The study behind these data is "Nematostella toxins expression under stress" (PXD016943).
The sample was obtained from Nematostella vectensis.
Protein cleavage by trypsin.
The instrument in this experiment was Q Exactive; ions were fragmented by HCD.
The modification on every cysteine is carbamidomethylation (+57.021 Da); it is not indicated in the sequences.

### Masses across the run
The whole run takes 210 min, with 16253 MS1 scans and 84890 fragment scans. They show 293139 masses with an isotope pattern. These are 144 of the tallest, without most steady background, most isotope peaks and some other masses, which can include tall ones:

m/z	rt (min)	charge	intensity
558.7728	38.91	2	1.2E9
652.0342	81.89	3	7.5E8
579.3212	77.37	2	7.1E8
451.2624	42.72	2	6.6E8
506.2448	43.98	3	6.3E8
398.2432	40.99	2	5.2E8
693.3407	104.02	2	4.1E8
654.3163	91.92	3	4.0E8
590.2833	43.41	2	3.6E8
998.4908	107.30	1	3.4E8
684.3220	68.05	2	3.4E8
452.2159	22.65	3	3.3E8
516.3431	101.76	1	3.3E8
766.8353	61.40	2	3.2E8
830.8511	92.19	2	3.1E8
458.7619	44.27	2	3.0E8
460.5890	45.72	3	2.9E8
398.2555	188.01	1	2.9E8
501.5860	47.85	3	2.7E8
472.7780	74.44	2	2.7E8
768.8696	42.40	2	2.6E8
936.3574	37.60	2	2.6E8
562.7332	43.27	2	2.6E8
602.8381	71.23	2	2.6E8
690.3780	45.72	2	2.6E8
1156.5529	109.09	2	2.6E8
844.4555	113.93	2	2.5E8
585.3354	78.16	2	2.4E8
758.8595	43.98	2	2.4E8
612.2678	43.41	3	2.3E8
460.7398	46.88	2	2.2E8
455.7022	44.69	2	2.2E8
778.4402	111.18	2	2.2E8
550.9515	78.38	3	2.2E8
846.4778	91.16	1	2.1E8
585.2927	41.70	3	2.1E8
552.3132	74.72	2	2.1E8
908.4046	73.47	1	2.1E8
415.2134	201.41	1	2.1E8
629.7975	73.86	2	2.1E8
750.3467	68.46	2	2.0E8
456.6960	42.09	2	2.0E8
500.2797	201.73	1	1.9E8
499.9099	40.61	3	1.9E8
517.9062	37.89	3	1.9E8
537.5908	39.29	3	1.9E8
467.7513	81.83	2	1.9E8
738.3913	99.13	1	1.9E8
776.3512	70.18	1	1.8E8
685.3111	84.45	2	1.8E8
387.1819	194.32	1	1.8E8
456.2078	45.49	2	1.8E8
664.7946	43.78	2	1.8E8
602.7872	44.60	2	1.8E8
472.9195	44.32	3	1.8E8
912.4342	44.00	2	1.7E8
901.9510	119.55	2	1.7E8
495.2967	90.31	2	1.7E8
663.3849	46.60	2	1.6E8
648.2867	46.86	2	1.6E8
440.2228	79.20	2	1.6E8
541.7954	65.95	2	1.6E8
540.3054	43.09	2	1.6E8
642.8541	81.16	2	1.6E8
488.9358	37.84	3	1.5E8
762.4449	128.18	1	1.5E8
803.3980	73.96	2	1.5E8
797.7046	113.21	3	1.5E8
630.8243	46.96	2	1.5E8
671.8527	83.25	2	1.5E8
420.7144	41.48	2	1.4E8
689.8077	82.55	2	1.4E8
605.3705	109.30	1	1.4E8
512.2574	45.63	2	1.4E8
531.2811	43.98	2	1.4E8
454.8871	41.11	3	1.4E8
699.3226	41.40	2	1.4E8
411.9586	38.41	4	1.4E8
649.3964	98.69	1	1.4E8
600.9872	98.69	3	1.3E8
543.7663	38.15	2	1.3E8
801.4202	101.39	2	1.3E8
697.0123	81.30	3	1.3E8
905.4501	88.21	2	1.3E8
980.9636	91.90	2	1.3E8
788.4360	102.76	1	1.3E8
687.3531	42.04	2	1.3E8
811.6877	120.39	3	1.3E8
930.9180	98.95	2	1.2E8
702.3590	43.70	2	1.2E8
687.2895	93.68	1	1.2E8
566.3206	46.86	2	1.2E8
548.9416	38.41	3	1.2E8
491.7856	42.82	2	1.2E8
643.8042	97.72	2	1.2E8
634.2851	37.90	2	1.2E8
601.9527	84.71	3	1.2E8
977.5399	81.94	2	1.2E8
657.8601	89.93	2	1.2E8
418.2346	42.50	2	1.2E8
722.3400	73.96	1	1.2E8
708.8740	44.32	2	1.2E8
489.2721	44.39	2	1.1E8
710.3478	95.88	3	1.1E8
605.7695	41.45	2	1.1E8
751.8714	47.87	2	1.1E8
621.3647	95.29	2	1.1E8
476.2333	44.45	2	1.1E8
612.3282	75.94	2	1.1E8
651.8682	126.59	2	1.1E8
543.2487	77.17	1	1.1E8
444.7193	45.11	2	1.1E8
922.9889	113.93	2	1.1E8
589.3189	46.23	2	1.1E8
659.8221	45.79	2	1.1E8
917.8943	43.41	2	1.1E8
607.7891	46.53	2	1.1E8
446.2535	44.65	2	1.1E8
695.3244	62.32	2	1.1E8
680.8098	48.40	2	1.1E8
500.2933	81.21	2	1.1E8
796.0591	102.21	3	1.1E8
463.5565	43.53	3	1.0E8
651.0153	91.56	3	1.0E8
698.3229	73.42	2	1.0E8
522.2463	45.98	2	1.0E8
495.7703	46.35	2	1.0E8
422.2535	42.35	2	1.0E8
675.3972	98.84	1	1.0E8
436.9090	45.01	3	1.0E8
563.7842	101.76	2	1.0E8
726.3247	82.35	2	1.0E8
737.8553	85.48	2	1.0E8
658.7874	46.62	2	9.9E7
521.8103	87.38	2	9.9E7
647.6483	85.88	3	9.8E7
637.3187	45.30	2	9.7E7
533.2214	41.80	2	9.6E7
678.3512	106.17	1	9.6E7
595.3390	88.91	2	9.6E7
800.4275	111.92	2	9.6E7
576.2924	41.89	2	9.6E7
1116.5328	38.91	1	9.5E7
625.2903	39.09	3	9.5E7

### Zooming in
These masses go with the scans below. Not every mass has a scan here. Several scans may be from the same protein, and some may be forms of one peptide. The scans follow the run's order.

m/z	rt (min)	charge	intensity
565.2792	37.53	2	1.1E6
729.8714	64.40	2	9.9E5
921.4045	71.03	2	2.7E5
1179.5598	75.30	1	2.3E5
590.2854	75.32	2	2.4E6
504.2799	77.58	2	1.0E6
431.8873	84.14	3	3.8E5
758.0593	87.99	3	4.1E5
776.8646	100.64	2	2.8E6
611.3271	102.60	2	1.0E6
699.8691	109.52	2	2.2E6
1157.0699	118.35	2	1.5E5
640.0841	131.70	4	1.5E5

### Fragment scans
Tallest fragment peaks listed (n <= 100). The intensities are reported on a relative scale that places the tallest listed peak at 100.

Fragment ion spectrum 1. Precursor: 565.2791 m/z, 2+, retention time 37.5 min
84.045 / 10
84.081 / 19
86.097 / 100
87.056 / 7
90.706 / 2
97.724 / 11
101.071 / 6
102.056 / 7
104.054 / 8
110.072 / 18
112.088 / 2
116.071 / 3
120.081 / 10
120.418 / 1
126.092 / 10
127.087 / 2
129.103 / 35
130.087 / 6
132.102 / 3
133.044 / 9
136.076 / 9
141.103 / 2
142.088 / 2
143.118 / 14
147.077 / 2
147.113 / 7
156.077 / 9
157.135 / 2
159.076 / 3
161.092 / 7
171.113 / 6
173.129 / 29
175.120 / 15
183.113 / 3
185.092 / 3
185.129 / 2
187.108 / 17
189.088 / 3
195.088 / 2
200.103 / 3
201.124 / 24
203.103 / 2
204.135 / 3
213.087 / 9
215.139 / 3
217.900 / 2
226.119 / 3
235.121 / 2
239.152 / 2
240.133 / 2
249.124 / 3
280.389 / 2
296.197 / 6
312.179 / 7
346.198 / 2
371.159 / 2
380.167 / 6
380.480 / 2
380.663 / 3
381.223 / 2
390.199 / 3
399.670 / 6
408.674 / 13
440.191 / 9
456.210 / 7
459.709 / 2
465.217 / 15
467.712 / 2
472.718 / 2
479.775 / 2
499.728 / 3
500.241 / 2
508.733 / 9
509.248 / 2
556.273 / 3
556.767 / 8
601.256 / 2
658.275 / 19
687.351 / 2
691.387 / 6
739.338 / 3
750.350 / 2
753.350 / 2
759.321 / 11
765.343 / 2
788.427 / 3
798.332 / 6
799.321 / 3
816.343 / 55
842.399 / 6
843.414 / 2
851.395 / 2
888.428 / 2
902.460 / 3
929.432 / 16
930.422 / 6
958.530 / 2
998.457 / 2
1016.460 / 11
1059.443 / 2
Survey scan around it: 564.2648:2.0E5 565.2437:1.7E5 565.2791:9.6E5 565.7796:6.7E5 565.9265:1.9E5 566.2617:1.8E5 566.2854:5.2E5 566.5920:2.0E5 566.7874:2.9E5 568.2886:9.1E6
Assignment: LSLGTGCEHR - firm, 99%
From: Metalloendopeptidase (NEMVEDRAFT_v1g140744, A7T0S0)
Annotated peaks:
* 84.045 = imm(E-18)
* 86.097 = imm(L/I)
* 102.056 = imm(E)
* 110.072 = imm(H)
* 112.088 = imm(R-17)
* 133.044 = imm(C(cam))
* 143.118 = int. LG-28
* 159.076 = int. GT
* 171.113 = int. LG
* 173.129 = a2
* 175.120 = y1
* 183.113 = b2-18
* 201.124 = b2
* 296.197 = b3-18
* 312.179 = y2
* 371.159 = y6-18^2+
* 380.167 = y6^2+
* 399.670 = y7-18^2+
* 408.674 = y7^2+
* 456.210 = y8-18^2+
* 465.217 = y8^2+
* 499.728 = y9-18^2+
* 508.733 = y9^2+
* 556.273 = p-18^2+
* 556.767 = p-17^2+
* 601.256 = y4
* 658.275 = y5
* 759.321 = y6
* 798.332 = y7-18
* 799.321 = y7-17
* 816.343 = y7
* 929.432 = y8
* 998.457 = y9-18
* 1016.460 = y9

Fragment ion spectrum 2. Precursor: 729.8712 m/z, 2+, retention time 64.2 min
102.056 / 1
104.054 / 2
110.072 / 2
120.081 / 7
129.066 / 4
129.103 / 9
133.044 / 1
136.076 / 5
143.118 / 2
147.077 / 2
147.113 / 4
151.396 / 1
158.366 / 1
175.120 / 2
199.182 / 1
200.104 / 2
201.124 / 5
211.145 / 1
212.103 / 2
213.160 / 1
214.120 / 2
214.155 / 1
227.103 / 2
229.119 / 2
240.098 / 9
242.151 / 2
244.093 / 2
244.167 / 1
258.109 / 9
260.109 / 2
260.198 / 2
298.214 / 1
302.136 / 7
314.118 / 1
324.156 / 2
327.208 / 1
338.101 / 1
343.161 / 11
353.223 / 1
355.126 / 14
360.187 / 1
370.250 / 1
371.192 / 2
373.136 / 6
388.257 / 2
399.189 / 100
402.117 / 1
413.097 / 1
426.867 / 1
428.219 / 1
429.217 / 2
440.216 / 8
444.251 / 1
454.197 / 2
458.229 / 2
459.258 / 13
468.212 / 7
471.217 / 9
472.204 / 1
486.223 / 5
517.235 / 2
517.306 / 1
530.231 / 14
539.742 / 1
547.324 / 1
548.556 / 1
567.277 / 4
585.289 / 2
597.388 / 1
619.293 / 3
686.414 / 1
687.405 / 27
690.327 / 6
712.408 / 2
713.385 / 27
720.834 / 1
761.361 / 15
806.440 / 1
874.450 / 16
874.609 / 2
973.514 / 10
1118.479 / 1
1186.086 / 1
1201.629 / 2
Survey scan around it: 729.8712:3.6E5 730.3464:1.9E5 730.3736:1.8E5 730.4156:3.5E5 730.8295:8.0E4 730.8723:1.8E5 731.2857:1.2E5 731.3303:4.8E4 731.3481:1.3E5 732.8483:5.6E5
Assignment: EQDIVIAACPNTK - firm, 99%
From: N-acetylgalactosamine kinase (NEMVEDRAFT_v1g197607, A7RIH5)
Annotated peaks:
* 102.056 = a1
* 129.103 = y1-18
* 133.044 = imm(C(cam))
* 147.113 = y1
* 240.098 = b2-18
* 258.109 = b2
* 355.126 = b3-18
* 373.136 = b3
* 429.217 = y8-17^2+
* 458.229 = a4
* 459.258 = y4
* 468.212 = b4-18
* 486.223 = b4
* 567.277 = b5-18
* 585.289 = b5
* 619.293 = y5
* 690.327 = y6
* 761.361 = y7
* 874.450 = y8
* 973.514 = y9
* 1201.629 = y11

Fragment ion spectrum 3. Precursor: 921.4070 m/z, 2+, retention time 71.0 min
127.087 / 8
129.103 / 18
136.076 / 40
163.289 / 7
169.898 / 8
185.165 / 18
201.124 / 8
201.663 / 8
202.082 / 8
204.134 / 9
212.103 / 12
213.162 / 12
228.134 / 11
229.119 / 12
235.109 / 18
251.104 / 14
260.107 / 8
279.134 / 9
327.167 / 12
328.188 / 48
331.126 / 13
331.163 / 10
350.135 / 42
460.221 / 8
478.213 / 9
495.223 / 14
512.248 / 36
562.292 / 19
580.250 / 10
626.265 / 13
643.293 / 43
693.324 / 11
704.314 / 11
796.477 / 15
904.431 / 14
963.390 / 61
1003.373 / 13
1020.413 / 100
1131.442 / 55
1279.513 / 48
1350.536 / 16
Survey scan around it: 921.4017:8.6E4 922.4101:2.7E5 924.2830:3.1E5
Assignment: VLDYAMQGPEGSDNCGK isolated at M+1 - firm, 99%
From: Beta-catenin-like protein 1 (NEMVEDRAFT_v1g186817, A7S818)
Annotated peaks:
* 129.103 = y1-18
* 136.076 = imm(Y)
* 185.165 = a2
* 201.124 = int. LD-28
* 204.134 = y2
* 213.162 = b2
* 229.119 = int. LD
* 235.109 = int. YA
* 260.107 = int. MQ
* 328.188 = b3
* 350.135 = int. DYA
* 478.213 = y4
* 562.292 = b5
* 693.324 = b6
* 963.390 = y9
* 1003.373 = y10-17
* 1020.413 = y10
* 1131.442 = y11-17
* 1279.513 = y12
* 1350.536 = y13

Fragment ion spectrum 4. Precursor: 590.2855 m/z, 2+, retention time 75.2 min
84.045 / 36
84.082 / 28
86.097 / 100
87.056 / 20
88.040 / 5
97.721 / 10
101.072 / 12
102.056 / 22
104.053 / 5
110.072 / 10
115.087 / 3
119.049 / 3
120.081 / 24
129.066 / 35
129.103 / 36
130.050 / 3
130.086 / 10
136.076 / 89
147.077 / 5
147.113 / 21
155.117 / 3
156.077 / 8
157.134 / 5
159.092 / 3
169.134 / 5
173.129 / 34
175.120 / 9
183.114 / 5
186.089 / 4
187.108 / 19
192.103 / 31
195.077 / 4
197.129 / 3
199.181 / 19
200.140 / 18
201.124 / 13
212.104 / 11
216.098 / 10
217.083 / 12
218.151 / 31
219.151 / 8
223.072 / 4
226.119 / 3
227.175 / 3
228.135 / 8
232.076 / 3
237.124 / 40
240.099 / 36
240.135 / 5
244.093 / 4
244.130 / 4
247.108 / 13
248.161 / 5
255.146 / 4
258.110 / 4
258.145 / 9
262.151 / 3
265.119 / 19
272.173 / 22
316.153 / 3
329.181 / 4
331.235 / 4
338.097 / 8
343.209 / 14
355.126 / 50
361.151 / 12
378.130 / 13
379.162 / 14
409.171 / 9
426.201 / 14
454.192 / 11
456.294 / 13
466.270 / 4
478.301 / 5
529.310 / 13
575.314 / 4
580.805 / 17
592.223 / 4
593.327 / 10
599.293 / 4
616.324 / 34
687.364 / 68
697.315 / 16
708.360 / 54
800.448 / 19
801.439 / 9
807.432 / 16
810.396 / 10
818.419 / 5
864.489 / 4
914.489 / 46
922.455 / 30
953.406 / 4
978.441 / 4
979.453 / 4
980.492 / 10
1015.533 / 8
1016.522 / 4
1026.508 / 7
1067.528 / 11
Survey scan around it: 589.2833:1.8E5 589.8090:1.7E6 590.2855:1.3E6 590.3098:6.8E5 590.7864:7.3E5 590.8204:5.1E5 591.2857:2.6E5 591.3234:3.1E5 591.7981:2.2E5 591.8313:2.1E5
Assignment: EQDVDDFIAK - firm, 99%
From: N-acetylgalactosamine kinase (NEMVEDRAFT_v1g197607, A7RIH5)
Annotated peaks:
* 84.045 = imm(E-18)
* 84.082 = imm(K-17)
* 86.097 = imm(L/I)
* 88.040 = imm(D)
* 101.072 = imm(Q)
* 102.056 = a1
* 120.081 = imm(F)
* 129.103 = y1-18
* 130.086 = y1-17
* 147.113 = y1
* 200.140 = y2-18
* 201.124 = y2-17
* 218.151 = y2
* 240.099 = b2-18
* 258.110 = b2
* 331.235 = y3
* 355.126 = b3-18
* 378.130 = int. DDF
* 454.192 = b4-18
* 478.301 = y4
* 593.327 = y5
* 708.360 = y6
* 807.432 = y7
* 922.455 = y8
Apparently also in the isolation window: YTNLACLAPR (2+, m/z 589.81): y1 175.120, b2 265.119, y2 272.173, y3 343.209, b3 379.162, y4 456.294, y5 616.324, y6 687.364, y7 800.448, y8 914.489, y9 1015.533

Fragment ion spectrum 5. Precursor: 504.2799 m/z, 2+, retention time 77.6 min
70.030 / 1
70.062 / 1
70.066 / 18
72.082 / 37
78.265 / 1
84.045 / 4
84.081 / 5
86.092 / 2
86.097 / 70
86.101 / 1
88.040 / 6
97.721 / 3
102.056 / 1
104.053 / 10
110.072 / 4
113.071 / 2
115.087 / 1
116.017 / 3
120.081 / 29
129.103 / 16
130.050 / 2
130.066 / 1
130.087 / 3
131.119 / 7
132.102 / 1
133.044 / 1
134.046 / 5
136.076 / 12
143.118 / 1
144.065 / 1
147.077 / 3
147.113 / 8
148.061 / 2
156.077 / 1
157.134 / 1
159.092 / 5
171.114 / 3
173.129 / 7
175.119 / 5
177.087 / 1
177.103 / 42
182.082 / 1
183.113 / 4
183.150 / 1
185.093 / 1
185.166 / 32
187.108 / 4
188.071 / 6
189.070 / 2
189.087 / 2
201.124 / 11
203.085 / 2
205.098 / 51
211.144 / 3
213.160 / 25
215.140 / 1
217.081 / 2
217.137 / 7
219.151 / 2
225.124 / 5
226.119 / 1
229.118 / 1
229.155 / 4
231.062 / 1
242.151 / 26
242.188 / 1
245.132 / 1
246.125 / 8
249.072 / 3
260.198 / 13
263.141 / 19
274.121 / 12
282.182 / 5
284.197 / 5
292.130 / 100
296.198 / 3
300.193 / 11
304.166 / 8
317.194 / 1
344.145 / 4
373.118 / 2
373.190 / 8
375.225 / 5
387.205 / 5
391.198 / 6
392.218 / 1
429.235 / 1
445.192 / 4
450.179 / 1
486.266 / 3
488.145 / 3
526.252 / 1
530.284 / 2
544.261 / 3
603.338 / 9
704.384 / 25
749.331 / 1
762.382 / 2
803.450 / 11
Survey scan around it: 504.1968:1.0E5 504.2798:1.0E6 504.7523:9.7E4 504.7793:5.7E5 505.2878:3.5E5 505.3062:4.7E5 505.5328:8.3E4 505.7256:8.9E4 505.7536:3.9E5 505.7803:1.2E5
Assignment: GFVTVEDIK - firm, 99%
From: JmjC domain-containing protein (NEMVEDRAFT_v1g248390, A7T0R8)
Annotated peaks:
* 72.082 = imm(V)
* 84.045 = imm(E-18)
* 84.081 = imm(K-17)
* 86.097 = imm(L/I)
* 88.040 = imm(D)
* 102.056 = imm(E)
* 120.081 = imm(F)
* 129.103 = y1-18
* 130.087 = y1-17
* 147.113 = y1
* 177.103 = a2
* 205.098 = b2
* 242.188 = y2-18
* 260.198 = y2
* 282.182 = int. VTV-18
* 300.193 = int. VTV
* 304.166 = b3
* 344.145 = int. VED
* 375.225 = y3
* 387.205 = b4-18
* 429.235 = int. VTVE
* 445.192 = int. TVED
* 603.338 = y5
* 704.384 = y6
* 803.450 = y7

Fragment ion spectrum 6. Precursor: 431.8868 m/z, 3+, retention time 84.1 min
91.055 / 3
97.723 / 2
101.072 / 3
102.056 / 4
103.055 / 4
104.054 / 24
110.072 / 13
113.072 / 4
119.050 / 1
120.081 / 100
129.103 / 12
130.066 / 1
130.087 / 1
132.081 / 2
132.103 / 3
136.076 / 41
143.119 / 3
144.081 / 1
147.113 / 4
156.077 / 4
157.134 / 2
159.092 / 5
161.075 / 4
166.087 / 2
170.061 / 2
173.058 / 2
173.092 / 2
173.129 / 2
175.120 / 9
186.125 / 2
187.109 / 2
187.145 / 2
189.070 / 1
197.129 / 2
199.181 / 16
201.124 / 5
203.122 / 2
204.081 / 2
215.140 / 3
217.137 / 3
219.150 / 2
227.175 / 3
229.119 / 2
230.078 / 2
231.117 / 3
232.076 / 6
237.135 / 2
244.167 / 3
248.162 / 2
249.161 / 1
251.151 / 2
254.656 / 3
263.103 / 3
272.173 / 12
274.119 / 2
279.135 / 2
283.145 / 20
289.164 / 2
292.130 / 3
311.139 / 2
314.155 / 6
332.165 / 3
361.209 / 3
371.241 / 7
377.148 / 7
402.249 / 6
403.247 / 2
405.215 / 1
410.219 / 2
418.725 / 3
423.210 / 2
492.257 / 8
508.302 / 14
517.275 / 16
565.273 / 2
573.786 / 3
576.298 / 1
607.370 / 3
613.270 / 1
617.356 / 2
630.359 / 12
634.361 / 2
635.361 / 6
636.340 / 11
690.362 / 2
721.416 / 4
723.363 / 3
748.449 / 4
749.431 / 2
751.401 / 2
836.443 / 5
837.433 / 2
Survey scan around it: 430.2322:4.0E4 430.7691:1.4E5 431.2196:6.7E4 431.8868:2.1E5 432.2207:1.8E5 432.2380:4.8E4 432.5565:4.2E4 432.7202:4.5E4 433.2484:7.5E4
Assignment: FYFDNVHVPR - firm, 99%
From: acyl-CoA oxidase (NEMVEDRAFT_v1g60573, A7SKL5)
Annotated peaks:
* 110.072 = imm(H)
* 120.081 = imm(F)
* 136.076 = imm(Y)
* 175.120 = y1
* 186.125 = y3^2+
* 197.129 = int. VP
* 230.078 = int. DN
* 237.135 = int. VH
* 254.656 = y4^2+
* 263.103 = int. FD
* 272.173 = y2
* 283.145 = a2
* 311.139 = b2
* 361.209 = y6^2+
* 371.241 = y3
* 377.148 = int. FDN
* 418.725 = y7^2+
* 492.257 = y8^2+
* 508.302 = y4
* 565.273 = y9-17^2+
* 573.786 = y9^2+
* 607.370 = y5
* 721.416 = y6
* 836.443 = y7

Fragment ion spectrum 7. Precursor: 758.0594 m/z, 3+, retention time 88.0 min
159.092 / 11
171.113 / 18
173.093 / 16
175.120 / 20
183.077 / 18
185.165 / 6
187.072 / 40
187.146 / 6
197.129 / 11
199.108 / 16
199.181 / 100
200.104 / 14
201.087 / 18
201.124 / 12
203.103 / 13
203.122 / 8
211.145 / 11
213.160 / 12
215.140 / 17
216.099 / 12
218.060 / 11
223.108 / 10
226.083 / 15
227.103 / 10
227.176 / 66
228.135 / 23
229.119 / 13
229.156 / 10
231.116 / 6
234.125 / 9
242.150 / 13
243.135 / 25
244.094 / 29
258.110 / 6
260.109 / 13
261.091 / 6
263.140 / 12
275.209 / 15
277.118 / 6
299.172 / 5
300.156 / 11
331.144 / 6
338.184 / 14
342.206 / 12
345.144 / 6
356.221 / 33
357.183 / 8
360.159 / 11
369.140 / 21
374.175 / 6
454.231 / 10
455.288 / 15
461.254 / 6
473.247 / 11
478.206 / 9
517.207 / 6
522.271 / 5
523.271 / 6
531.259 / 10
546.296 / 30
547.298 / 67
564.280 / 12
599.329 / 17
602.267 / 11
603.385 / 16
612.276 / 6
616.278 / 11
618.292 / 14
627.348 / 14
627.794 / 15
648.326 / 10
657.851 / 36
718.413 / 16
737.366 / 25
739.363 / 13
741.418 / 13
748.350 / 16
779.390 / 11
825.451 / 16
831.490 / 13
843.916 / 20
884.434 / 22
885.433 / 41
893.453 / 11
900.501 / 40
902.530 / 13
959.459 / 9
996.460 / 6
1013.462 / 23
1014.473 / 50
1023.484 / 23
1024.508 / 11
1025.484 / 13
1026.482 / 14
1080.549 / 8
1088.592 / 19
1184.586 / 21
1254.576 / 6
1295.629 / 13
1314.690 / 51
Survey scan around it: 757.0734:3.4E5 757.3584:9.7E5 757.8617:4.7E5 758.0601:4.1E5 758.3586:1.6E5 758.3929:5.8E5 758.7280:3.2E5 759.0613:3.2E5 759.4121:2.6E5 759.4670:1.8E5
Assignment: ILEMVENEPEGEALDASAVKK - firm, 99%
From: Beta-catenin-like protein 1 (NEMVEDRAFT_v1g186817, A7S818)
Annotated peaks:
* 199.181 = a2
* 227.176 = b2
* 258.110 = int. GEA
* 275.209 = y2
* 300.156 = int. ALD
* 345.144 = int. DASA
* 356.221 = b3
* 360.159 = int. EMV
* 374.175 = int. LEM
* 473.247 = int. LEMV
* 603.385 = y6
* 657.851 = y13^2+
* 718.413 = y7
* 779.390 = y15^2+
* 831.490 = y8
* 843.916 = y16^2+
* 884.434 = y17-18^2+
* 893.453 = y17^2+
* 902.530 = y9
* 1014.473 = y19-18^2+
* 1023.484 = y19^2+
* 1088.592 = y11
* 1314.690 = y13

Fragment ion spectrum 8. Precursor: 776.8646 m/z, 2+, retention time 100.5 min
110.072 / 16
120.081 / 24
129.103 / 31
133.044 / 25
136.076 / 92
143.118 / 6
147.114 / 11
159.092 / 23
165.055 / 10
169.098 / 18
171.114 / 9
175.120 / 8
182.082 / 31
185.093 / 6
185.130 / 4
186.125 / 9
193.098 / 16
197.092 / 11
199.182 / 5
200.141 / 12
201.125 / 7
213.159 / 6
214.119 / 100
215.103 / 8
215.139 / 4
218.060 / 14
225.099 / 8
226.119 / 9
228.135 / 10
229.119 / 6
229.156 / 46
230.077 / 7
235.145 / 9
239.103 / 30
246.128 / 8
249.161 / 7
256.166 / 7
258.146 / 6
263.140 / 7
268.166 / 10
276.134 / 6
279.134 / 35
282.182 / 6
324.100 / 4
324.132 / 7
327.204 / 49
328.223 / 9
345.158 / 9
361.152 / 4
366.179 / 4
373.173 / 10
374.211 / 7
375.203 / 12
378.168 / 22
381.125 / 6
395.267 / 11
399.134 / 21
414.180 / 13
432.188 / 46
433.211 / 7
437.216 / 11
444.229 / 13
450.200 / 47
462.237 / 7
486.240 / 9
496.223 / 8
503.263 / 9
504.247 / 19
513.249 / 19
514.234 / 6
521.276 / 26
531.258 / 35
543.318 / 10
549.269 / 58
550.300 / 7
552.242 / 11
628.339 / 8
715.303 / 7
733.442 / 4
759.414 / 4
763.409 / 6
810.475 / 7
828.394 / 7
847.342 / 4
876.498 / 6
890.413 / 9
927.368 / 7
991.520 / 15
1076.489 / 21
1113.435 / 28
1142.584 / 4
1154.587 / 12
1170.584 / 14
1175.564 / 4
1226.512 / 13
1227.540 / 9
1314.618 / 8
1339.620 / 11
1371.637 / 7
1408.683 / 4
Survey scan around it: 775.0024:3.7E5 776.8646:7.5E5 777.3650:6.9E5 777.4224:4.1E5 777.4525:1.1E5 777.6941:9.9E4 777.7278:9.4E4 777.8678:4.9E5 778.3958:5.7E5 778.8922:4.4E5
Assignment: VNLIGEHIDYCGY - firm, 99%
From: N-acetylgalactosamine kinase (NEMVEDRAFT_v1g197607, A7RIH5)
Annotated peaks:
* 110.072 = imm(H)
* 133.044 = imm(C(cam))
* 136.076 = imm(Y)
* 182.082 = y1
* 186.125 = a2
* 197.092 = b2-17
* 214.119 = b2
* 239.103 = y2
* 324.132 = int. GEH
* 327.204 = b3
* 366.179 = int. HID
* 381.125 = y3-18
* 399.134 = y3
* 437.216 = int. IGEH
* 763.409 = b7
* 876.498 = b8
* 927.368 = y7
* 991.520 = b9
* 1113.435 = y9
* 1154.587 = b10
* 1226.512 = y10
* 1314.618 = b11
* 1371.637 = b12

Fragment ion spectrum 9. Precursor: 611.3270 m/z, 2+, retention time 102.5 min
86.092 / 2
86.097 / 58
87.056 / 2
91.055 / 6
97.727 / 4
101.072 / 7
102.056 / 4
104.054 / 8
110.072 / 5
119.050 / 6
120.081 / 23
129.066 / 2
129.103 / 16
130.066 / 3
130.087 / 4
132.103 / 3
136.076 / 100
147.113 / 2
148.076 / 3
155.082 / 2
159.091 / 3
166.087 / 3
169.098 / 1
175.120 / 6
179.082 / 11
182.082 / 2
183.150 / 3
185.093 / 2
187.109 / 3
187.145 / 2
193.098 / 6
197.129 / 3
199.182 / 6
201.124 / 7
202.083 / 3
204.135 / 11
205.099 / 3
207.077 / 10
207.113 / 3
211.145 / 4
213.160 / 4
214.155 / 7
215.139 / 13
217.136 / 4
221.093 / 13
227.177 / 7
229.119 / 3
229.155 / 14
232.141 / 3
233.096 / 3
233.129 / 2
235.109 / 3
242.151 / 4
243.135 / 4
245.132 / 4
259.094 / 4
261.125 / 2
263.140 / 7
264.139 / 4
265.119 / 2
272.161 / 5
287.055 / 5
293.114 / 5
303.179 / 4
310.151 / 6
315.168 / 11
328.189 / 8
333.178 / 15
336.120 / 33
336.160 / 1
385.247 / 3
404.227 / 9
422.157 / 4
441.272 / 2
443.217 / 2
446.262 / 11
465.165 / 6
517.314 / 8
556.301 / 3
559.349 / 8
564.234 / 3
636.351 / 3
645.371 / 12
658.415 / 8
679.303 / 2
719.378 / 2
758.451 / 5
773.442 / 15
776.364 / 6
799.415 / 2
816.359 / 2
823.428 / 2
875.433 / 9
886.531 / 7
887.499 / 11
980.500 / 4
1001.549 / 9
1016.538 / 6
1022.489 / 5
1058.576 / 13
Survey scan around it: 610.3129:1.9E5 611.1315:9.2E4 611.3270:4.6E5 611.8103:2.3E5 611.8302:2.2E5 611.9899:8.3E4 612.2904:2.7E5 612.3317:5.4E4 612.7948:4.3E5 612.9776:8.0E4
Assignment: YGDLDVLIEGK - firm, 99%
From: JmjC domain-containing protein (NEMVEDRAFT_v1g248390, A7T0R8)
Annotated peaks:
* 86.097 = imm(L/I)
* 102.056 = imm(E)
* 129.103 = y1-18
* 130.087 = y1-17
* 136.076 = imm(Y)
* 147.113 = y1
* 187.109 = y2-17
* 193.098 = a2
* 199.182 = int. LI-28
* 201.124 = int. DL-28
* 204.135 = y2
* 213.160 = int. VL
* 215.139 = int. IE-28
* 221.093 = b2
* 227.177 = int. LI
* 229.119 = int. DL
* 243.135 = int. IE
* 315.168 = y3-18
* 328.189 = int. LDV
* 333.178 = y3
* 336.120 = b3
* 441.272 = int. LDVL
* 443.217 = int. DLDV
* 446.262 = y4
* 559.349 = y5
* 564.234 = b5
* 658.415 = y6
* 773.442 = y7
* 886.531 = y8
* 1001.549 = y9
* 1058.576 = y10

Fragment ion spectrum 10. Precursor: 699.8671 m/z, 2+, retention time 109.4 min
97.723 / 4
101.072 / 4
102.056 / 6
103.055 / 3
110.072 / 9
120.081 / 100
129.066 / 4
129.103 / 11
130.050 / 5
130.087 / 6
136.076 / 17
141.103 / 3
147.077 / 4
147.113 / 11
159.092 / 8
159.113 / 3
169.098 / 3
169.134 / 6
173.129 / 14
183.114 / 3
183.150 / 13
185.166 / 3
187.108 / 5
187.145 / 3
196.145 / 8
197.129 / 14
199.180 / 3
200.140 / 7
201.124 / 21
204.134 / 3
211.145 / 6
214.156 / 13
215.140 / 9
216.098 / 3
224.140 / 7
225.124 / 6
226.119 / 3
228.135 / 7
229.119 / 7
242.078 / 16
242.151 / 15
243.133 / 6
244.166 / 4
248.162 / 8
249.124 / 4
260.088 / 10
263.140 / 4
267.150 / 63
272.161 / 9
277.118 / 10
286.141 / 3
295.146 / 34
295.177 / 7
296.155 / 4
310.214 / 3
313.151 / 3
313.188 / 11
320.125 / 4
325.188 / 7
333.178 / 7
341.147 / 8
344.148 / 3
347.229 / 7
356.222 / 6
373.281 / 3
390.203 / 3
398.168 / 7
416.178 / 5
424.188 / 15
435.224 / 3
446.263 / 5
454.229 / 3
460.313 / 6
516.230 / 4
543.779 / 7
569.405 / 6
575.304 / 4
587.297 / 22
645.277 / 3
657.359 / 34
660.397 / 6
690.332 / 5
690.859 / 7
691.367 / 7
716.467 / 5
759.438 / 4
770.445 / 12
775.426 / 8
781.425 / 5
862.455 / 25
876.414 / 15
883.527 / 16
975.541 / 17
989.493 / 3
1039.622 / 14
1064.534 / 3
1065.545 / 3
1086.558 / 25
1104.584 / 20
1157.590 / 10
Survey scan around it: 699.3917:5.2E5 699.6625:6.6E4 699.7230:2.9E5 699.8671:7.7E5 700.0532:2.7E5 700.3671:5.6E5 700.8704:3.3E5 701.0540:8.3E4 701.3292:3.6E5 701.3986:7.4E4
Assignment: FFELSDAELVTK - firm, 99%
From: N-acetylgalactosamine kinase (NEMVEDRAFT_v1g197607, A7RIH5)
Annotated peaks:
* 102.056 = imm(E)
* 120.081 = imm(F)
* 129.103 = y1-18
* 130.087 = y1-17
* 147.113 = y1
* 248.162 = y2
* 267.150 = a2
* 295.146 = b2
* 347.229 = y3
* 390.203 = int. FEL
* 424.188 = b3
* 460.313 = y4
* 660.397 = y6
* 690.859 = p-18^2+
* 775.426 = y7
* 862.455 = y8
* 975.541 = y9
* 1104.584 = y10
Apparently also in the isolation window: DGSVGVLLPNLEGK (2+, m/z 699.39): y2 204.134, b3 260.088, y3 333.178, b5 416.178, y4 446.263, y6 657.359, y7 770.445, y8 883.527, y10 1039.622

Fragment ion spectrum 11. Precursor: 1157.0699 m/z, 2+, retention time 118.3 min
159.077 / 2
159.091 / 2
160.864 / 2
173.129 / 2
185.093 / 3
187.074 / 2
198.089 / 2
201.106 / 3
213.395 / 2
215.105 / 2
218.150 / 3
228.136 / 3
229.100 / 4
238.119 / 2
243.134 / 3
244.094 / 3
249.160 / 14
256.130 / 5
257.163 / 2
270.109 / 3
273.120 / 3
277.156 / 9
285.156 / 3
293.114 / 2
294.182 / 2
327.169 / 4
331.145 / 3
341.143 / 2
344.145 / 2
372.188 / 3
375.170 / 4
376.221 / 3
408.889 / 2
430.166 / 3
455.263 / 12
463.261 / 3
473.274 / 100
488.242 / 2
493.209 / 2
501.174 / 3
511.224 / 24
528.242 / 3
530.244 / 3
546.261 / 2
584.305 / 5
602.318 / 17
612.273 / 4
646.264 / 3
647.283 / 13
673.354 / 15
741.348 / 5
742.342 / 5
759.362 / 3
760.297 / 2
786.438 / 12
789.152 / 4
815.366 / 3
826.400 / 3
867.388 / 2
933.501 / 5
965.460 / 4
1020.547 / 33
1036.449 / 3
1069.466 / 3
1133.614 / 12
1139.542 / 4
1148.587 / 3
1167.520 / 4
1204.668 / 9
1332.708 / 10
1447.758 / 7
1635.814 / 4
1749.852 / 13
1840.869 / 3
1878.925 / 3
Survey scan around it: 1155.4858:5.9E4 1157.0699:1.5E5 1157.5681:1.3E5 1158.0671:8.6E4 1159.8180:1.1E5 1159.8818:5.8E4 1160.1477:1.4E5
Assignment: YIGTEGGGMDQAISFLAEPGTAK - firm, 99%
From: N-acetylgalactosamine kinase (NEMVEDRAFT_v1g197607, A7RIH5)
Annotated peaks:
* 159.077 = int. GT
* 187.074 = int. EG
* 218.150 = y2
* 238.119 = int. PGT-18
* 244.094 = int. DQ
* 249.160 = a2
* 256.130 = int. PGT
* 277.156 = b2
* 327.169 = int. PGTA
* 376.221 = y4
* 455.263 = y5-18
* 473.274 = y5
* 546.261 = b5-18
* 584.305 = y6-18
* 602.318 = y6
* 673.354 = y7
* 786.438 = y8
* 933.501 = y9
* 1020.547 = y10
* 1133.614 = y11
* 1204.668 = y12
* 1332.708 = y13
* 1447.758 = y14
* 1635.814 = y16
* 1749.852 = y18
* 1840.869 = b18
* 1878.925 = y19

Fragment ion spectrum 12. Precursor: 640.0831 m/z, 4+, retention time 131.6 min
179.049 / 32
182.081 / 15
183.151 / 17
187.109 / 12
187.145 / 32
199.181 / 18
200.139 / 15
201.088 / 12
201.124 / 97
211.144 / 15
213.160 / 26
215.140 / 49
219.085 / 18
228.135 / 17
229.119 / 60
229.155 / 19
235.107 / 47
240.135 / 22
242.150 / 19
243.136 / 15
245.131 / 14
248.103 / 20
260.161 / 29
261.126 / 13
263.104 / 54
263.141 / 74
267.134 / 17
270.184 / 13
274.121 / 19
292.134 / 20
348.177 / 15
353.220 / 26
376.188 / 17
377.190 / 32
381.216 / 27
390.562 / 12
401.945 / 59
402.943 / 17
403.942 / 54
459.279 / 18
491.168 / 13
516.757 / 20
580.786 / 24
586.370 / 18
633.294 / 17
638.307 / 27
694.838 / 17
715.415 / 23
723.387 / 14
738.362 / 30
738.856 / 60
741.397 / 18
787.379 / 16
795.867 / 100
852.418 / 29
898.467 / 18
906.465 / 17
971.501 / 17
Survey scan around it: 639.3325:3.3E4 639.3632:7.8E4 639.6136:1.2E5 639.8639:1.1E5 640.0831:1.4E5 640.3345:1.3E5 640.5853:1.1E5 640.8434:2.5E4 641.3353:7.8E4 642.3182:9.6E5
Assignment: EKPLCILIDSLDQLTDEDGARR - good, 90%
From: NACHT domain-containing protein (NEMVEDRAFT_v1g94204, A7RUS0)
Annotated peaks:
* 240.135 = b2-18
* 459.279 = y4
* 516.757 = y9^2+
* 580.786 = y10^2+
* 638.307 = y11^2+
* 694.838 = y12^2+
* 723.387 = b6-18
* 738.362 = y13^2+
* 741.397 = b6
* 795.867 = y14^2+
* 852.418 = y15^2+

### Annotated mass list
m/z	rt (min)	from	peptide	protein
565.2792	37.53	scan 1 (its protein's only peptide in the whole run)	LSLGTGCEHR	Metalloendopeptidase (A7T0S0) (rests on one peptide)
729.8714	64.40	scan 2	EQDIVIAACPNTK	N-acetylgalactosamine kinase (A7RIH5)
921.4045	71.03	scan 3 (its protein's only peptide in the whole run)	VLDYAMQGPEGSDNCGK isolated at M+1	Beta-catenin-like protein 1 (A7S818) (rests on one peptide)
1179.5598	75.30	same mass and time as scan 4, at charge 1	EQDVDDFIAK	N-acetylgalactosamine kinase (A7RIH5)
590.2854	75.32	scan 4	EQDVDDFIAK	N-acetylgalactosamine kinase (A7RIH5)
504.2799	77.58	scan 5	GFVTVEDIK	JmjC domain-containing protein (A7T0R8)
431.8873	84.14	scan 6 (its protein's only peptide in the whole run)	FYFDNVHVPR	acyl-CoA oxidase (A7SKL5) (rests on one peptide)
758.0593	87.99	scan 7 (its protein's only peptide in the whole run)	ILEMVENEPEGEALDASAVKK	Beta-catenin-like protein 1 (A7S818) (rests on one peptide)
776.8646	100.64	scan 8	VNLIGEHIDYCGY	N-acetylgalactosamine kinase (A7RIH5)
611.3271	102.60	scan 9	YGDLDVLIEGK	JmjC domain-containing protein (A7T0R8)
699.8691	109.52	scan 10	FFELSDAELVTK	N-acetylgalactosamine kinase (A7RIH5)
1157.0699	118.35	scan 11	YIGTEGGGMDQAISFLAEPGTAK	N-acetylgalactosamine kinase (A7RIH5)
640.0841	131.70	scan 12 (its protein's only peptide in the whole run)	EKPLCILIDSLDQLTDEDGARR	NACHT domain-containing protein (A7RUS0) (rests on one peptide)

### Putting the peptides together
- Scans 2, 4, 8, 10 and 11: 5 peptides of N-acetylgalactosamine kinase (NEMVEDRAFT_v1g197607, A7RIH5). These scans cover residues 37-49, 57-69, 172-194, 296-307 and 407-416 of its 451 residues.
- Scans 3 and 7: 2 peptides of Beta-catenin-like protein 1 (NEMVEDRAFT_v1g186817, A7S818). These scans cover residues 56-76 and 348-364 of its 555 residues.
- Scans 5 and 9: 2 peptides of JmjC domain-containing protein (NEMVEDRAFT_v1g248390, A7T0R8). These scans cover residues 63-73 and 346-354 of its 360 residues.